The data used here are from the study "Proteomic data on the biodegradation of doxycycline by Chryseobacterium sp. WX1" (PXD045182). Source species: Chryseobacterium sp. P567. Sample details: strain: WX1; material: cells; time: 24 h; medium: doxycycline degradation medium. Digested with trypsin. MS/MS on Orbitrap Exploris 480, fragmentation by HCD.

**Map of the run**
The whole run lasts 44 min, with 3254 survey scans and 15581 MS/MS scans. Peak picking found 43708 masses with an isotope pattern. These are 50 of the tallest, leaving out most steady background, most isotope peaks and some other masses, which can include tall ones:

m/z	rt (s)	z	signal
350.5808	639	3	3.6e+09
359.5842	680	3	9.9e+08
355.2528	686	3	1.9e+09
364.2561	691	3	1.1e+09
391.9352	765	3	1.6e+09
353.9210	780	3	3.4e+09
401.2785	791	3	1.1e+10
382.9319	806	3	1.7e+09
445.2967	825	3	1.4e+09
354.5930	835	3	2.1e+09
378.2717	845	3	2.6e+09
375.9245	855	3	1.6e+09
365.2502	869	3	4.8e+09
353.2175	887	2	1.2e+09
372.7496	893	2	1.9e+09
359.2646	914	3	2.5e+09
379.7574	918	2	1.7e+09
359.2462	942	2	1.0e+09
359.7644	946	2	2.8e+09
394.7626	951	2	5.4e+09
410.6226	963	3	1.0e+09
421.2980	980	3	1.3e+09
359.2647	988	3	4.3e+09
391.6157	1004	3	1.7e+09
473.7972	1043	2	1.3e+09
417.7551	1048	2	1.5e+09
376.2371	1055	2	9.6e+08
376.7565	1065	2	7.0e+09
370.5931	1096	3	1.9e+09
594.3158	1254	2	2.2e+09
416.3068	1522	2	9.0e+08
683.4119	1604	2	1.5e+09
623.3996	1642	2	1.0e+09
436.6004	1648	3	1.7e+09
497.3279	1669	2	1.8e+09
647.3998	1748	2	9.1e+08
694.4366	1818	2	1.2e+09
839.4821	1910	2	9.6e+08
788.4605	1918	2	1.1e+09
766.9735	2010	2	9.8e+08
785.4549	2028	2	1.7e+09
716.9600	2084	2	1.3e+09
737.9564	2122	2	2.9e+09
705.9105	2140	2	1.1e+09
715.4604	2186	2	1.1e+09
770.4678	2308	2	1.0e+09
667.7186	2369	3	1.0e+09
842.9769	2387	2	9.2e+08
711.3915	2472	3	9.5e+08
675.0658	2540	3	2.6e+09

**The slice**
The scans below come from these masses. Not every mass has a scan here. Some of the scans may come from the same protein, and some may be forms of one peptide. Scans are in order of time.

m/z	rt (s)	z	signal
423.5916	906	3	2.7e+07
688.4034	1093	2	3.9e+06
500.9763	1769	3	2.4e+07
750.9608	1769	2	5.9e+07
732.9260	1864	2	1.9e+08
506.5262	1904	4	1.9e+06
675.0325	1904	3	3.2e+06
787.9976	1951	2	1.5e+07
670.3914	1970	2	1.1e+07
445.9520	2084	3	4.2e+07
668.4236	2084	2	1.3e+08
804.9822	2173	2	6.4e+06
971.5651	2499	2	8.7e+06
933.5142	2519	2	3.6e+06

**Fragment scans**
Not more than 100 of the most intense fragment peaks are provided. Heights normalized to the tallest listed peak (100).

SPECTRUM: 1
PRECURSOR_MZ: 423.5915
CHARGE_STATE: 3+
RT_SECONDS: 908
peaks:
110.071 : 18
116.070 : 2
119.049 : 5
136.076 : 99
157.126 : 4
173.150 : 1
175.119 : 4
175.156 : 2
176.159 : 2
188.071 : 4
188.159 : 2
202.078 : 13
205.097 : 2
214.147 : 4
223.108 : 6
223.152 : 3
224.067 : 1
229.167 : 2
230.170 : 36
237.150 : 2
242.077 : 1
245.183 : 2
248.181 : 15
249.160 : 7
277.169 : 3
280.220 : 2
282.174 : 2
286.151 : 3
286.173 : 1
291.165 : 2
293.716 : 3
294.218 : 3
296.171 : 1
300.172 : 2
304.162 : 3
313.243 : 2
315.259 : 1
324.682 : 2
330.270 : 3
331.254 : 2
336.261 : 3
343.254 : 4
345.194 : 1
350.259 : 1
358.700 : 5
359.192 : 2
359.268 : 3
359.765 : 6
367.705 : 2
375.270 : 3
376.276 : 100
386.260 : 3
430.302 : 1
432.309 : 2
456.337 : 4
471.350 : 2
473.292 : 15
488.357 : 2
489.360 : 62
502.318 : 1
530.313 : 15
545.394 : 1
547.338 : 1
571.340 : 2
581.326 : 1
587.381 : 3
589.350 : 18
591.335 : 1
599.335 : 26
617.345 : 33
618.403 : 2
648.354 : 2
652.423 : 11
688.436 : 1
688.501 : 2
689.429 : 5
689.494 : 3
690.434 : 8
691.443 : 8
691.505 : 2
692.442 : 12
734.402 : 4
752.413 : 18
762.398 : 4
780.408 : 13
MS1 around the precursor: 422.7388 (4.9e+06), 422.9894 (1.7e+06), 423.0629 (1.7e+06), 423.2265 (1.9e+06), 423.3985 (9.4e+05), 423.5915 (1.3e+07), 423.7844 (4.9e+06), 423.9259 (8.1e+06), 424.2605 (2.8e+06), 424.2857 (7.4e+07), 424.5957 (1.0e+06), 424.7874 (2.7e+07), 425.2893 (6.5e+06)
Marked peaks: 136.076: Imm-Y | 230.170: tag ion | 237.150: b2++ | 245.183: y2++ | 300.172: b4-H2O++ | 330.270: a1 | 376.276: y1 | 471.350: y2-H2O | 473.292: b2 | 489.360: y2 | 502.318: a3 | 530.313: b3 | 589.350: a4 | 599.335: b4-H2O | 617.345: b4 | 652.423: y3 | 752.413: a5 | 762.398: b5-H2O | 780.408: b5
Proposed sequence: K[TMT6plex]DGSYIK[TMT6plex]
Confidence in the match: about even
Could also be: nothing close

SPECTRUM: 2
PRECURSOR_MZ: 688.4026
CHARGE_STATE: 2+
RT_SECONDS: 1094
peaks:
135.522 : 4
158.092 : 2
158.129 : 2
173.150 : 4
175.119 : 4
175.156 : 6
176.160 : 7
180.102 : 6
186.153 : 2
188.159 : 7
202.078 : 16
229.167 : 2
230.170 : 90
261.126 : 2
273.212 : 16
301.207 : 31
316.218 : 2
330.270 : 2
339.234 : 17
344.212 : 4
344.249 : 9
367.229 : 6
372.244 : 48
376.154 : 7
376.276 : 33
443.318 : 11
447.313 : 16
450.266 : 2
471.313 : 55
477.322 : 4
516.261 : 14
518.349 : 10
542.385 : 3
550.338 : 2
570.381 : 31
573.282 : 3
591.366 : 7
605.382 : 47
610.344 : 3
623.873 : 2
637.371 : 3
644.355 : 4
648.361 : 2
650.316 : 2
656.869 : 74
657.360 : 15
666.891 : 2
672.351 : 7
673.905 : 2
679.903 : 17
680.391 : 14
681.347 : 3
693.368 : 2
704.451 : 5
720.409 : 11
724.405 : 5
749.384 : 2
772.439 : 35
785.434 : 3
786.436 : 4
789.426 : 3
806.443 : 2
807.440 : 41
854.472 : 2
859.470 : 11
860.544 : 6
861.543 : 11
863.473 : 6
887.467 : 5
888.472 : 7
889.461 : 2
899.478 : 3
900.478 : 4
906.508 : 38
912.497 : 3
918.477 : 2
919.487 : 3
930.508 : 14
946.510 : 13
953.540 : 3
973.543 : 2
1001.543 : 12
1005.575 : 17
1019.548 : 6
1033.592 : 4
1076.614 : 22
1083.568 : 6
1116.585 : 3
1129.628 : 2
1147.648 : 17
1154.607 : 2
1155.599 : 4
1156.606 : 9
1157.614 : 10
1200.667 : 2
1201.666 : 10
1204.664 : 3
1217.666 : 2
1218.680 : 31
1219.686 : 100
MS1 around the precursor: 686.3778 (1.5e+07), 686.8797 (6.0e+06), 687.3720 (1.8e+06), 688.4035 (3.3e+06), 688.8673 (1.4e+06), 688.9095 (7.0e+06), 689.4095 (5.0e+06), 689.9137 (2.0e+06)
Marked peaks: 230.170: tag ion | 316.218: a1 | 344.212: b1 | 376.276: y1 | 477.322: y2 | 516.261: b3 | 573.282: b4 | 591.366: y3 | 644.355: a5 | 672.351: b5 | 704.451: y4 | 785.434: b6 | 860.544: y6 | 899.478: b7
Proposed sequence: [TMT6plex]-NGDGVINTK[TMT6plex]
Confidence in the match: highly likely
Could also be: nothing close

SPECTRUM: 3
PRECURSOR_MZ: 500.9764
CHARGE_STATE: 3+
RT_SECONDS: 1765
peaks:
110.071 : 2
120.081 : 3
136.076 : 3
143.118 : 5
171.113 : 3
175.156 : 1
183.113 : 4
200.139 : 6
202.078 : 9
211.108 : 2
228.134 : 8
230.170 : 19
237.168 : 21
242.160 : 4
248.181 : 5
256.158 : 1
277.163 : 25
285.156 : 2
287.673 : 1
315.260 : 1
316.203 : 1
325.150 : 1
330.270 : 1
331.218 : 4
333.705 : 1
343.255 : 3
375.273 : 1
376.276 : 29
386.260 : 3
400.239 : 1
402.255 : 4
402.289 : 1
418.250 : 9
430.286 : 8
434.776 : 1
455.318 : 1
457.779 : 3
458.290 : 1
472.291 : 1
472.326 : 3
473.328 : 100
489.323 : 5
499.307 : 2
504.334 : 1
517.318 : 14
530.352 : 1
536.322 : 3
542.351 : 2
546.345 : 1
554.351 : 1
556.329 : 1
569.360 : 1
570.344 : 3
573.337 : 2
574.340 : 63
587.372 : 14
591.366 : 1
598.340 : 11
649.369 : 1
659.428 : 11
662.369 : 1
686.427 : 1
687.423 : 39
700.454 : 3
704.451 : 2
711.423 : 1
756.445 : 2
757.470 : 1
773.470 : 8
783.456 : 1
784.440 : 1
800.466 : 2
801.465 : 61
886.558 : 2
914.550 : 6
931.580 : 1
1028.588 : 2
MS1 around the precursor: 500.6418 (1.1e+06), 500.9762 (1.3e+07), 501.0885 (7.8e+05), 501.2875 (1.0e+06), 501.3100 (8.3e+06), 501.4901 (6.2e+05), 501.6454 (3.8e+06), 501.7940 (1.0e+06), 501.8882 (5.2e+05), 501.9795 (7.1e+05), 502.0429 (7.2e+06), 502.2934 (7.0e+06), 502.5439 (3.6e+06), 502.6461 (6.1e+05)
Marked peaks: 143.118: GL-CO internal | 171.113: GL internal | 200.139: LN-CO internal | 228.134: LN internal | 230.170: tag ion | 237.168: y2++ | 285.156: GLN internal | 331.218: b1 | 376.276: y1 | 400.239: b2-H2O | 418.250: b2 | 455.318: y2-H2O | 473.328: y2 | 489.323: a3 | 499.307: b3-H2O | 517.318: b3 | 546.345: a4 | 556.329: b4-H2O | 569.360: y3-H2O | 570.344: y3-NH3 | 574.340: b4 | 587.372: y3 | 659.428: a5 | 687.423: b5 | 700.454: y4 | 773.470: a6 | 783.456: b6-H2O | 784.440: b6-NH3 | 801.465: b6 | 886.558: a7 | 914.550: b7 | 1028.588: b8
Proposed sequence: [TMT6plex]-TSVGLNLNPK[TMT6plex]
Confidence in the match: almost certain
Could also be: nothing close

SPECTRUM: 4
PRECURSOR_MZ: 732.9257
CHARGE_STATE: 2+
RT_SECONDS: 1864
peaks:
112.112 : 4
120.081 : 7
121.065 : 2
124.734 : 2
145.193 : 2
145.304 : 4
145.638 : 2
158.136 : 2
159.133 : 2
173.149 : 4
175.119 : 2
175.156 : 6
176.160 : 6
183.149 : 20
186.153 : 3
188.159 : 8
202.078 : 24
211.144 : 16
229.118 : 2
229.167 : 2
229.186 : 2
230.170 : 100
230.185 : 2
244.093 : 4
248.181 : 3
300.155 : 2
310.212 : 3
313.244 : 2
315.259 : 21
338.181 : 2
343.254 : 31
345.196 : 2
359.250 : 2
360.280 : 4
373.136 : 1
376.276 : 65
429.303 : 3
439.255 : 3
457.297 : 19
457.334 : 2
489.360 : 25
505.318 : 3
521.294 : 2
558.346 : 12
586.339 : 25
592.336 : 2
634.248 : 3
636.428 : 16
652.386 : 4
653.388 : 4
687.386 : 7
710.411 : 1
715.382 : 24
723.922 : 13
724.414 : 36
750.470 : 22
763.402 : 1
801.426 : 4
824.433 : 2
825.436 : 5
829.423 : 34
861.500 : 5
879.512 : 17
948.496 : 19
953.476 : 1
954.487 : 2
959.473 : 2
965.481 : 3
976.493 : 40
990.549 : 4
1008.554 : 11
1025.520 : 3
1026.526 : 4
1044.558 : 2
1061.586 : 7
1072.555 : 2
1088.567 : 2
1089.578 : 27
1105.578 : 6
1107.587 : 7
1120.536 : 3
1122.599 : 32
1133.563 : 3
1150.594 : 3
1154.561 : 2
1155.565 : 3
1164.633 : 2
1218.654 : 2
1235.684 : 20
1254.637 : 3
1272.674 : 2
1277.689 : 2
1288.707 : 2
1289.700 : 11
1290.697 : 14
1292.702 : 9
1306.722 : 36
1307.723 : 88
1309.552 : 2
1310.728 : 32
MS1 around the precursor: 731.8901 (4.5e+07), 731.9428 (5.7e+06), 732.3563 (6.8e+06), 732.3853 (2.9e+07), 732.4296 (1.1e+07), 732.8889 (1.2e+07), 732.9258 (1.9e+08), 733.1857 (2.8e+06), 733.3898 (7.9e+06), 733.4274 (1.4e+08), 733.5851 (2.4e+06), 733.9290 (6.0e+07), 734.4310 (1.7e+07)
Marked peaks: 120.081: Imm-F | 230.170: tag ion | 244.093: NE internal | 315.259: a1 | 343.254: b1 | 359.250: y1-NH3 | 373.136: NEE internal | 376.276: y1 | 429.303: a2 | 457.297: b2 | 489.360: y2 | 558.346: a3 | 586.339: b3 | 636.428: y3 | 687.386: a4 | 715.382: b4 | 723.922: precursor-H2O++ | 724.414: precursor-NH3++ | 750.470: y4 | 801.426: a5 | 829.423: b5 | 861.500: y5-H2O | 879.512: y5 | 948.496: a6 | 959.473: b6-NH3 | 976.493: b6 | 990.549: y6-H2O | 1008.554: y6 | 1061.586: a7 | 1072.555: b7-NH3 | 1089.578: b7 | 1105.578: y7-NH3 | 1122.599: y7
Proposed sequence: [TMT6plex]-INEENFLK[TMT6plex]
Confidence in the match: about even
Could also be: [TMT6plex]-LNEENFIK[TMT6plex], about even
Leucine and isoleucine cannot be told apart here.

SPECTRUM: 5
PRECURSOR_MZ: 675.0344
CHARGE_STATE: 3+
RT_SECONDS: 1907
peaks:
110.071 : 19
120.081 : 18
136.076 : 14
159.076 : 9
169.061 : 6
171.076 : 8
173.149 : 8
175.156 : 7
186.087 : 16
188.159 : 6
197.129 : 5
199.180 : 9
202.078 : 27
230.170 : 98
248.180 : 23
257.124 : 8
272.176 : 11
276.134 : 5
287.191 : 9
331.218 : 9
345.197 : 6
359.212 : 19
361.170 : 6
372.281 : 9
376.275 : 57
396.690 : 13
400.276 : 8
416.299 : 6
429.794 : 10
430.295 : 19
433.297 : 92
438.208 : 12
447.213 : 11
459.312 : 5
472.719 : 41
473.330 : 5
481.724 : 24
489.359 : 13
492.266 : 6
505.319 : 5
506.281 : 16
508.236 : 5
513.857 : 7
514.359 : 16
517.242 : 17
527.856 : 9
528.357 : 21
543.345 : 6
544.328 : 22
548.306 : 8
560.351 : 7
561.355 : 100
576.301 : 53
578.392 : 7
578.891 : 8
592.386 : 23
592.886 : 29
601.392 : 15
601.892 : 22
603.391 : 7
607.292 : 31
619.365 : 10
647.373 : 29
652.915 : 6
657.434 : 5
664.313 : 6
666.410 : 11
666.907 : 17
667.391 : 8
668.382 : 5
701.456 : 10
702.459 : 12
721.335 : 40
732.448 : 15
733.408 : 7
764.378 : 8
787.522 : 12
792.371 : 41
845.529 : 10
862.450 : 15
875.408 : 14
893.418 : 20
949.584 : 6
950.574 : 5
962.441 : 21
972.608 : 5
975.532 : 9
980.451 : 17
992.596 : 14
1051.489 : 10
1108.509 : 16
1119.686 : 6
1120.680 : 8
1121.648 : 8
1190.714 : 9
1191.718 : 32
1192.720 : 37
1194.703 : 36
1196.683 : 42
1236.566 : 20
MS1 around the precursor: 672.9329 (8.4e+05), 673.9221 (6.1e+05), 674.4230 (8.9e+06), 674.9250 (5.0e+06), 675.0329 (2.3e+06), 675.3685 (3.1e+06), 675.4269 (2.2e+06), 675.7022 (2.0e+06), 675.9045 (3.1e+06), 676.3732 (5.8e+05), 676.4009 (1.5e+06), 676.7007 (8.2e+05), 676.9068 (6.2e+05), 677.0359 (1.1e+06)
Marked peaks: 120.081: Imm-F | 186.087: GGA internal | 230.170: tag ion | 257.124: AGQ internal | 345.197: b1 | 376.275: y1 | 433.297: y2 | 492.266: b2 | 543.345: y3-H2O | 544.328: y3-NH3 | 561.355: y3 | 607.292: b3 | 664.313: b4 | 721.335: b5 | 764.378: a6 | 787.522: y5 | 792.371: b6 | 875.408: b7-H2O | 893.418: b7 | 962.441: b8-H2O | 972.608: y7 | 980.451: b8 | 1051.489: b9 | 1108.509: b10 | 1236.566: b11
Proposed sequence: [TMT6plex]-DFN[Deamidated]GGATSAGQLIQGK[TMT6plex]
Confidence in the match: almost certain
Could also be: nothing close

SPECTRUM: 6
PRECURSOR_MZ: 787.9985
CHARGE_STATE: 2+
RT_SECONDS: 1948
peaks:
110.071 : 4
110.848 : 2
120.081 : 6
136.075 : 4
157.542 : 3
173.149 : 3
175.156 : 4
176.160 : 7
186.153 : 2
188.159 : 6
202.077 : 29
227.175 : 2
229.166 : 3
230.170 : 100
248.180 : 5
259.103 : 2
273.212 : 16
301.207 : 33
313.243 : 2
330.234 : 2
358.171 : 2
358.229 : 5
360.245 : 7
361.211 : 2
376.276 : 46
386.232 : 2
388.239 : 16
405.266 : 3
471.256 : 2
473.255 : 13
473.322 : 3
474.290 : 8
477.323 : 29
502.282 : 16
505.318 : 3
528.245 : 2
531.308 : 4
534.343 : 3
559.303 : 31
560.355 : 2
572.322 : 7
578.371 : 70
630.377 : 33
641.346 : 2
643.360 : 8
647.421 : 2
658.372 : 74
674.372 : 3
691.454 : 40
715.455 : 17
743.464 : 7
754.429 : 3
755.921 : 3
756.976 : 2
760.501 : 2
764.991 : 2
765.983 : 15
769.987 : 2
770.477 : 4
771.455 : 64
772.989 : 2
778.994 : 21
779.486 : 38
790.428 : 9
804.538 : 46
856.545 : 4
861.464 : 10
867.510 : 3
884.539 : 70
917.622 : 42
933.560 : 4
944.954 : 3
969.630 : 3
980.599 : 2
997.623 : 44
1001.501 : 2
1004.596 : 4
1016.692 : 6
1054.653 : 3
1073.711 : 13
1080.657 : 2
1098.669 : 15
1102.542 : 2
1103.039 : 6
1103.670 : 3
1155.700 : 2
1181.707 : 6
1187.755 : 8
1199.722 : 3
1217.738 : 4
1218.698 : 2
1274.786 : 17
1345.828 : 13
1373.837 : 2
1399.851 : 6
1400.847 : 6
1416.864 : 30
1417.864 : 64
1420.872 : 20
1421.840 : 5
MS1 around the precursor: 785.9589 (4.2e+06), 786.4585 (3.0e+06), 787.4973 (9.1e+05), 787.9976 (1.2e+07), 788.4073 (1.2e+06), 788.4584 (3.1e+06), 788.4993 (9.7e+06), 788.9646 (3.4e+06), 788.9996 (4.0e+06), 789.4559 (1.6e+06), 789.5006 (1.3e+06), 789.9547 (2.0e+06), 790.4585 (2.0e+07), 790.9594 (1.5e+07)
Marked peaks: 227.175: IL internal | 230.170: tag ion | 259.103: SNG internal | 273.212: a1 | 301.207: b1 | 358.171: SNGV internal | 360.245: a2 | 376.276: y1 | 388.239: b2 | 474.290: a3 | 477.323: y2 | 502.282: b3 | 531.308: a4 | 559.303: b4 | 560.355: y3-H2O | 578.371: y3 | 630.377: a5 | 641.346: b5-NH3 | 658.372: b5 | 691.454: y4 | 743.464: a6 | 754.429: b6-NH3 | 771.455: b6 | 778.994: precursor-H2O++ | 779.486: precursor-NH3++ | 804.538: y5 | 856.545: a7 | 867.510: b7-NH3 | 884.539: b7 | 917.622: y6 | 969.630: a8 | 980.599: b8-NH3 | 997.623: b8 | 1016.692: y7 | 1073.711: y8 | 1080.657: b9-H2O | 1098.669: b9 | 1181.707: b10-H2O | 1187.755: y9 | 1199.722: b10 | 1274.786: y10
Proposed sequence: [TMT6plex]-ASNGVILITTK[TMT6plex]
Confidence in the match: almost certain
Could also be: nothing close

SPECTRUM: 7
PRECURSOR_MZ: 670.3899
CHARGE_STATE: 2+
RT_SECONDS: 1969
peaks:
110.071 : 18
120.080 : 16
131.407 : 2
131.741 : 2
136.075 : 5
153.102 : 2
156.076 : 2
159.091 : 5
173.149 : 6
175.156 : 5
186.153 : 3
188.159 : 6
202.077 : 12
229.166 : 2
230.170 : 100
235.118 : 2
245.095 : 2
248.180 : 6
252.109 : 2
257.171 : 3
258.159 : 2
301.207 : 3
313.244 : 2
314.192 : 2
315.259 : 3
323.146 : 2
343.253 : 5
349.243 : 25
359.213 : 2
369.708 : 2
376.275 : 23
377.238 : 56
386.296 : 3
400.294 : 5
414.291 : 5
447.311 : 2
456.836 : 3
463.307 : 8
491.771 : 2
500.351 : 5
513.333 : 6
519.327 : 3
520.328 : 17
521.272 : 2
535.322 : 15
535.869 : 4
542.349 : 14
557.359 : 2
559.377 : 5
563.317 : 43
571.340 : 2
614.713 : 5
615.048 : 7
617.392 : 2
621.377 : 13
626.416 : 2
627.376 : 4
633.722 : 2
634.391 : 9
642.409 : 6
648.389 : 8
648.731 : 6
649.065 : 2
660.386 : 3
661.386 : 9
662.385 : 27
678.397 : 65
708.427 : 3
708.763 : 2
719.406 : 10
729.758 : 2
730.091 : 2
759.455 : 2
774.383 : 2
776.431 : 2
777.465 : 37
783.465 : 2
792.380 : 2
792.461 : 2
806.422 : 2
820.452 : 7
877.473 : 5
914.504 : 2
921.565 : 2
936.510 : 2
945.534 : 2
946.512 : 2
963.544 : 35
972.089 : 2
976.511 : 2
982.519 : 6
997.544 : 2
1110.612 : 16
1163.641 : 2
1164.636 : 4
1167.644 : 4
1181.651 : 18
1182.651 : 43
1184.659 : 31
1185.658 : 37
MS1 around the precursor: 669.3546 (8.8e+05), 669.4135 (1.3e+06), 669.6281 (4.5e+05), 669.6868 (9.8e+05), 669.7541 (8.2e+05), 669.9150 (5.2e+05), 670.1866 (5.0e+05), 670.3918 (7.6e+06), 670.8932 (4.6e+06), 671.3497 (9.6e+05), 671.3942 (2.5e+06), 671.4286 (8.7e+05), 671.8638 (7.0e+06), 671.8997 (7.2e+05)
Marked peaks: 120.080: Imm-F | 159.091: Imm-W | 230.170: tag ion | 349.243: a1 | 376.275: y1 | 377.238: b1 | 463.307: y2 | 520.328: y3 | 535.322: a2 | 563.317: b2 | 621.377: y4 | 634.391: a3 | 660.386: y5-H2O | 661.386: precursor-H2O++ | 662.385: b3 | 678.397: y5 | 719.406: b4 | 759.455: y6-H2O | 777.465: y6 | 792.461: a5 | 820.452: b5 | 877.473: b6 | 945.534: y7-H2O | 963.544: y7
Proposed sequence: [TMT6plex]-FWVGTGSK[TMT6plex]
Confidence in the match: almost certain
Could also be: nothing close

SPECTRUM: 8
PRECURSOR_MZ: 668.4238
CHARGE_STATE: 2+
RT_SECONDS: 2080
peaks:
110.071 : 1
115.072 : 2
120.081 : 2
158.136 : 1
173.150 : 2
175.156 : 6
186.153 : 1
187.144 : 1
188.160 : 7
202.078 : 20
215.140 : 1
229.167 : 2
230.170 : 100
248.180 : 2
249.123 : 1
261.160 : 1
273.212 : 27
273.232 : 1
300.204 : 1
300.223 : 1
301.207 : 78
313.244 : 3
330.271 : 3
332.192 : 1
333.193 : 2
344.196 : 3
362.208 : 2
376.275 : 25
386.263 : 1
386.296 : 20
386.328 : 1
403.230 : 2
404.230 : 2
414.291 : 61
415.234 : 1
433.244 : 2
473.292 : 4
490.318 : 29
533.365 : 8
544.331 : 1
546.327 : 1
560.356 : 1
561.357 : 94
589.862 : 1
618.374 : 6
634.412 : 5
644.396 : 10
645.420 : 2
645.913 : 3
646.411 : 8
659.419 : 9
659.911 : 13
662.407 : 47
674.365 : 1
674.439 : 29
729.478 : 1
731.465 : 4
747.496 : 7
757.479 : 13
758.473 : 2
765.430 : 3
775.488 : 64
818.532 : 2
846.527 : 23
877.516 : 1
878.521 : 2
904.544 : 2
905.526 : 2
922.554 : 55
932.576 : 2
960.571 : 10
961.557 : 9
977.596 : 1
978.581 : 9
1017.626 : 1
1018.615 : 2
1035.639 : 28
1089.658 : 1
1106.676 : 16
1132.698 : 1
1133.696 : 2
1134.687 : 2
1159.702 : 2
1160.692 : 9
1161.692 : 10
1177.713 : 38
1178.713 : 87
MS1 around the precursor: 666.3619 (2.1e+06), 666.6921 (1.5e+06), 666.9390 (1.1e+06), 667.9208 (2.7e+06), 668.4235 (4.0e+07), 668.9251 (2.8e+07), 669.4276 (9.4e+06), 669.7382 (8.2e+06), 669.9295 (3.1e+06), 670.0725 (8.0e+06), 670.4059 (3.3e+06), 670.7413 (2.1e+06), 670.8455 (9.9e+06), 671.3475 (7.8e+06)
Marked peaks: 120.081: Imm-F | 187.144: TI-CO internal | 215.140: TI internal | 230.170: tag ion | 249.123: FT internal | 261.160: IF internal | 273.212: a1 | 301.207: b1 | 344.196: IFT-H2O internal | 362.208: IFT internal | 376.275: y1 | 386.296: a2 | 414.291: b2 | 433.244: FTIA internal | 473.292: y2-NH3 | 490.318: y2 | 533.365: a3 | 544.331: y3-NH3 | 561.357: b3 | 634.412: a4 | 644.396: b4-H2O | 659.419: precursor-H2O++ | 659.911: precursor-NH3++ | 662.407: b4 | 674.439: y4 | 747.496: a5 | 757.479: b5-H2O | 775.488: b5 | 818.532: a6 | 846.527: b6 | 904.544: y6-H2O | 905.526: y6-NH3 | 922.554: y6 | 932.576: a7 | 960.571: b7 | 1017.626: y7-H2O | 1018.615: y7-NH3 | 1035.639: y7
Proposed sequence: [TMT6plex]-AIFTIANK[TMT6plex]
Confidence in the match: almost certain
Could also be: nothing close

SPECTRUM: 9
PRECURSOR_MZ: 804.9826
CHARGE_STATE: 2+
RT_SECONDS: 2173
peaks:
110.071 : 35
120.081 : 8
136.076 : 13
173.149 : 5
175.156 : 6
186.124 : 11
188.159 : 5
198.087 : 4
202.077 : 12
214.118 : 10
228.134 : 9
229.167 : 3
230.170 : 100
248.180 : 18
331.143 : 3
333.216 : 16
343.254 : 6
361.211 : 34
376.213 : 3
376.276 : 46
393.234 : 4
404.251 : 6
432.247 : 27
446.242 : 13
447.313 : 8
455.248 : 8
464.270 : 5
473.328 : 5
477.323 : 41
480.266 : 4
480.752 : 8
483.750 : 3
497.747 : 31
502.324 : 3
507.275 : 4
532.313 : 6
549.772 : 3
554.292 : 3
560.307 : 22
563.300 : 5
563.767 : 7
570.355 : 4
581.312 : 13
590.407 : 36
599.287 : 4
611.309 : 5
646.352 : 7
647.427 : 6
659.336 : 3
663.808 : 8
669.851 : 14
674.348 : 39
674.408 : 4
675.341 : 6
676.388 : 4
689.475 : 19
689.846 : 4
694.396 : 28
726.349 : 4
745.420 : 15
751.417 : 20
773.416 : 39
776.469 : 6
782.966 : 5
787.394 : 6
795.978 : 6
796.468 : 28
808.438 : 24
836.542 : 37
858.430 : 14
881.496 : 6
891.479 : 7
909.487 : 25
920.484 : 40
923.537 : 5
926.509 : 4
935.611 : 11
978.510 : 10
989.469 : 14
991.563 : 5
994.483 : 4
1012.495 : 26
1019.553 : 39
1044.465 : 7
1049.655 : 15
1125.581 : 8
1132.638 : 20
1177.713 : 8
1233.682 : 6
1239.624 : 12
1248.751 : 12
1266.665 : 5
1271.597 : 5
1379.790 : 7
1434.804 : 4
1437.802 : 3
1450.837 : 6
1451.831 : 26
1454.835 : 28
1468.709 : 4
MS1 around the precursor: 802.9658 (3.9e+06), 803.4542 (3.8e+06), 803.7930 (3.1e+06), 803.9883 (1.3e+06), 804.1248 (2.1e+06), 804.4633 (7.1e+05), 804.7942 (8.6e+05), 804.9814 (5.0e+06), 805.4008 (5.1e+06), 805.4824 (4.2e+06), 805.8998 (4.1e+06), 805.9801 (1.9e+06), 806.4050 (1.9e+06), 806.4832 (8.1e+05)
Marked peaks: 120.081: Imm-F | 186.124: NV-CO internal | 214.118: NV internal | 230.170: tag ion | 333.216: a1 | 361.211: b1 | 376.276: y1 | 404.251: a2 | 432.247: b2 | 477.323: y2 | 532.313: a3 | 560.307: b3 | 590.407: y3 | 646.352: a4 | 674.348: b4 | 689.475: y4 | 745.420: a5 | 773.416: b5 | 795.978: precursor-H2O++ | 796.468: precursor-NH3++ | 836.542: y5 | 920.484: b6 | 935.611: y6 | 991.563: a7 | 1019.553: b7 | 1049.655: y7 | 1132.638: b8 | 1177.713: y8 | 1233.682: b9 | 1248.751: y9
Proposed sequence: [TMT6plex]-MAQNVFVITK[TMT6plex]
Confidence in the match: almost certain
Could also be: nothing close

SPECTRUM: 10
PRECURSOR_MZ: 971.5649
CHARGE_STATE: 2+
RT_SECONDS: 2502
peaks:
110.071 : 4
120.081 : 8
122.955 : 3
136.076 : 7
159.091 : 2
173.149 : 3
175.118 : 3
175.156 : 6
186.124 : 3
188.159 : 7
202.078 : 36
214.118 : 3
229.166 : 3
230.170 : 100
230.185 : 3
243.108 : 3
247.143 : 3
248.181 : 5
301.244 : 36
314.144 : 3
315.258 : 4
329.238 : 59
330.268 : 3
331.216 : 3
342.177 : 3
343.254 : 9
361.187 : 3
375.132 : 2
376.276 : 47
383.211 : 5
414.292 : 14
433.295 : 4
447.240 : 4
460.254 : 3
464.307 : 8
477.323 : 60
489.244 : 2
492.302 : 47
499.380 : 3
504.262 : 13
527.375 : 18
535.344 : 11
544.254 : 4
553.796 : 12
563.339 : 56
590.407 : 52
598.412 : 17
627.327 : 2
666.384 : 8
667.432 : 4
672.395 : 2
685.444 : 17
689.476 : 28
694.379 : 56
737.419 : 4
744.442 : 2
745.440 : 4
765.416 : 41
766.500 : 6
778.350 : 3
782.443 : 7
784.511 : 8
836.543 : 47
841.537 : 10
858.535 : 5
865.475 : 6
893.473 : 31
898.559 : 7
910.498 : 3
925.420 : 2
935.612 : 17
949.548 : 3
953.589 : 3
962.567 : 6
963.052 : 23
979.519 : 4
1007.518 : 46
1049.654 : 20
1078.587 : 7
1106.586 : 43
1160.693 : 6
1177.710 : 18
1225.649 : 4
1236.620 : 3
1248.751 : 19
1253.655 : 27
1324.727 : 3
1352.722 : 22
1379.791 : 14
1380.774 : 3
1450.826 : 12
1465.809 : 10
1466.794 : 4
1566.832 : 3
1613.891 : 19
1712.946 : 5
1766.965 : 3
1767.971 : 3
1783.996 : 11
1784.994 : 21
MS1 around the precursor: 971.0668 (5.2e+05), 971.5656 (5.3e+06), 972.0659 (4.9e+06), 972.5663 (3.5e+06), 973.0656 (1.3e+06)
Relative to scan 9, this peptide measures about 333.16 Da heavier. The peaks in common include scan 9's y2, y3, y4, y5, y6, y7, y8 and y9. Moved by the same mass: that scan's b1 to 694.379 (b4 here), b2 to 765.416 (b5 here), b3 to 893.473 (b6 here), b4 to 1007.518 (b7 here), b5 to 1106.586 (b8 here).
Marked peaks: 120.081: Imm-F | 136.076: Imm-Y | 186.124: NV-CO internal | 214.118: NV internal | 230.170: tag ion | 243.108: QN internal | 247.143: VF internal | 314.144: AQN internal | 315.258: a1 | 342.177: QNV internal | 343.254: b1 | 361.187: NVF internal | 376.276: y1 | 460.254: NVFV internal | 477.323: y2 | 489.244: QNVF internal | 535.344: a3 | 563.339: b3 | 590.407: y3 | 666.384: a4 | 689.476: y4 | 694.379: b4 | 737.419: a5 | 765.416: b5 | 836.543: y5 | 865.475: a6 | 893.473: b6 | 935.612: y6 | 962.567: precursor-H2O++ | 963.052: precursor-NH3++ | 979.519: a7 | 1007.518: b7 | 1049.654: y7 | 1078.587: a8 | 1106.586: b8 | 1160.693: y8-NH3 | 1177.710: y8 | 1236.620: b9-NH3 | 1248.751: y9 | 1253.655: b9 | 1324.727: a10 | 1352.722: b10 | 1379.791: y10 | 1465.809: b11
Proposed sequence: [TMT6plex]-IYGMAQNVFVITK[TMT6plex]
Confidence in the match: almost certain
Could also be: nothing close

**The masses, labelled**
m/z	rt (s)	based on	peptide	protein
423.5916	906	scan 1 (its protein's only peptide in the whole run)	K[TMT6plex]DGSYIK[TMT6plex] (uncertain)	rplN, if the peptide is right (rests on one peptide)
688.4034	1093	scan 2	[TMT6plex]-NGDGVINTK[TMT6plex]	SusC/RagA family TonB-linked outer membrane protein (A0A4U8VJA6)
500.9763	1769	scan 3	[TMT6plex]-TSVGLNLNPK[TMT6plex]	SusC/RagA family TonB-linked outer membrane protein (A0A4U8VJA6)
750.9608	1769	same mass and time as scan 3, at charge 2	[TMT6plex]-TSVGLNLNPK[TMT6plex]	SusC/RagA family TonB-linked outer membrane protein (A0A4U8VJA6)
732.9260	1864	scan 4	[TMT6plex]-INEENFLK[TMT6plex] (I or L uncertain)	SusC/RagA family TonB-linked outer membrane protein (A0A4U8VJA6)
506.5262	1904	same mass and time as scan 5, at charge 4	[TMT6plex]-DFN[Deamidated]GGATSAGQLIQGK[TMT6plex]	SusC/RagA family TonB-linked outer membrane protein (A0A4U8VJA6)
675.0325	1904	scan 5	[TMT6plex]-DFN[Deamidated]GGATSAGQLIQGK[TMT6plex]	SusC/RagA family TonB-linked outer membrane protein (A0A4U8VJA6)
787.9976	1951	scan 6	[TMT6plex]-ASNGVILITTK[TMT6plex]	SusC/RagA family TonB-linked outer membrane protein (A0A4U8VJA6)
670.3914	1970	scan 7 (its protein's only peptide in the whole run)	[TMT6plex]-FWVGTGSK[TMT6plex]	Secretion system C-terminal sorting domain-containing protein (A0A0N1KTP0) (rests on one peptide)
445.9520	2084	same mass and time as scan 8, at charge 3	[TMT6plex]-AIFTIANK[TMT6plex]	SusC/RagA family TonB-linked outer membrane protein (A0A4U8VJA6)
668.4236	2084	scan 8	[TMT6plex]-AIFTIANK[TMT6plex]	SusC/RagA family TonB-linked outer membrane protein (A0A4U8VJA6)
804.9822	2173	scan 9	[TMT6plex]-MAQNVFVITK[TMT6plex]	a variant or close relative of SusC/RagA family TonB-linked outer membrane protein (A0A4U8VJA6)
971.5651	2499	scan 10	[TMT6plex]-IYGMAQNVFVITK[TMT6plex]	a variant or close relative of SusC/RagA family TonB-linked outer membrane protein (A0A4U8VJA6)
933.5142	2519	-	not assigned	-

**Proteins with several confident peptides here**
- Scans 2, 3, 4, 5, 6, 8, 9 and 10: 8 peptides of SusC/RagA family TonB-linked outer membrane protein (EG352_00080, A0A4U8VJA6, Chryseobacterium indologenes) or of its close relatives.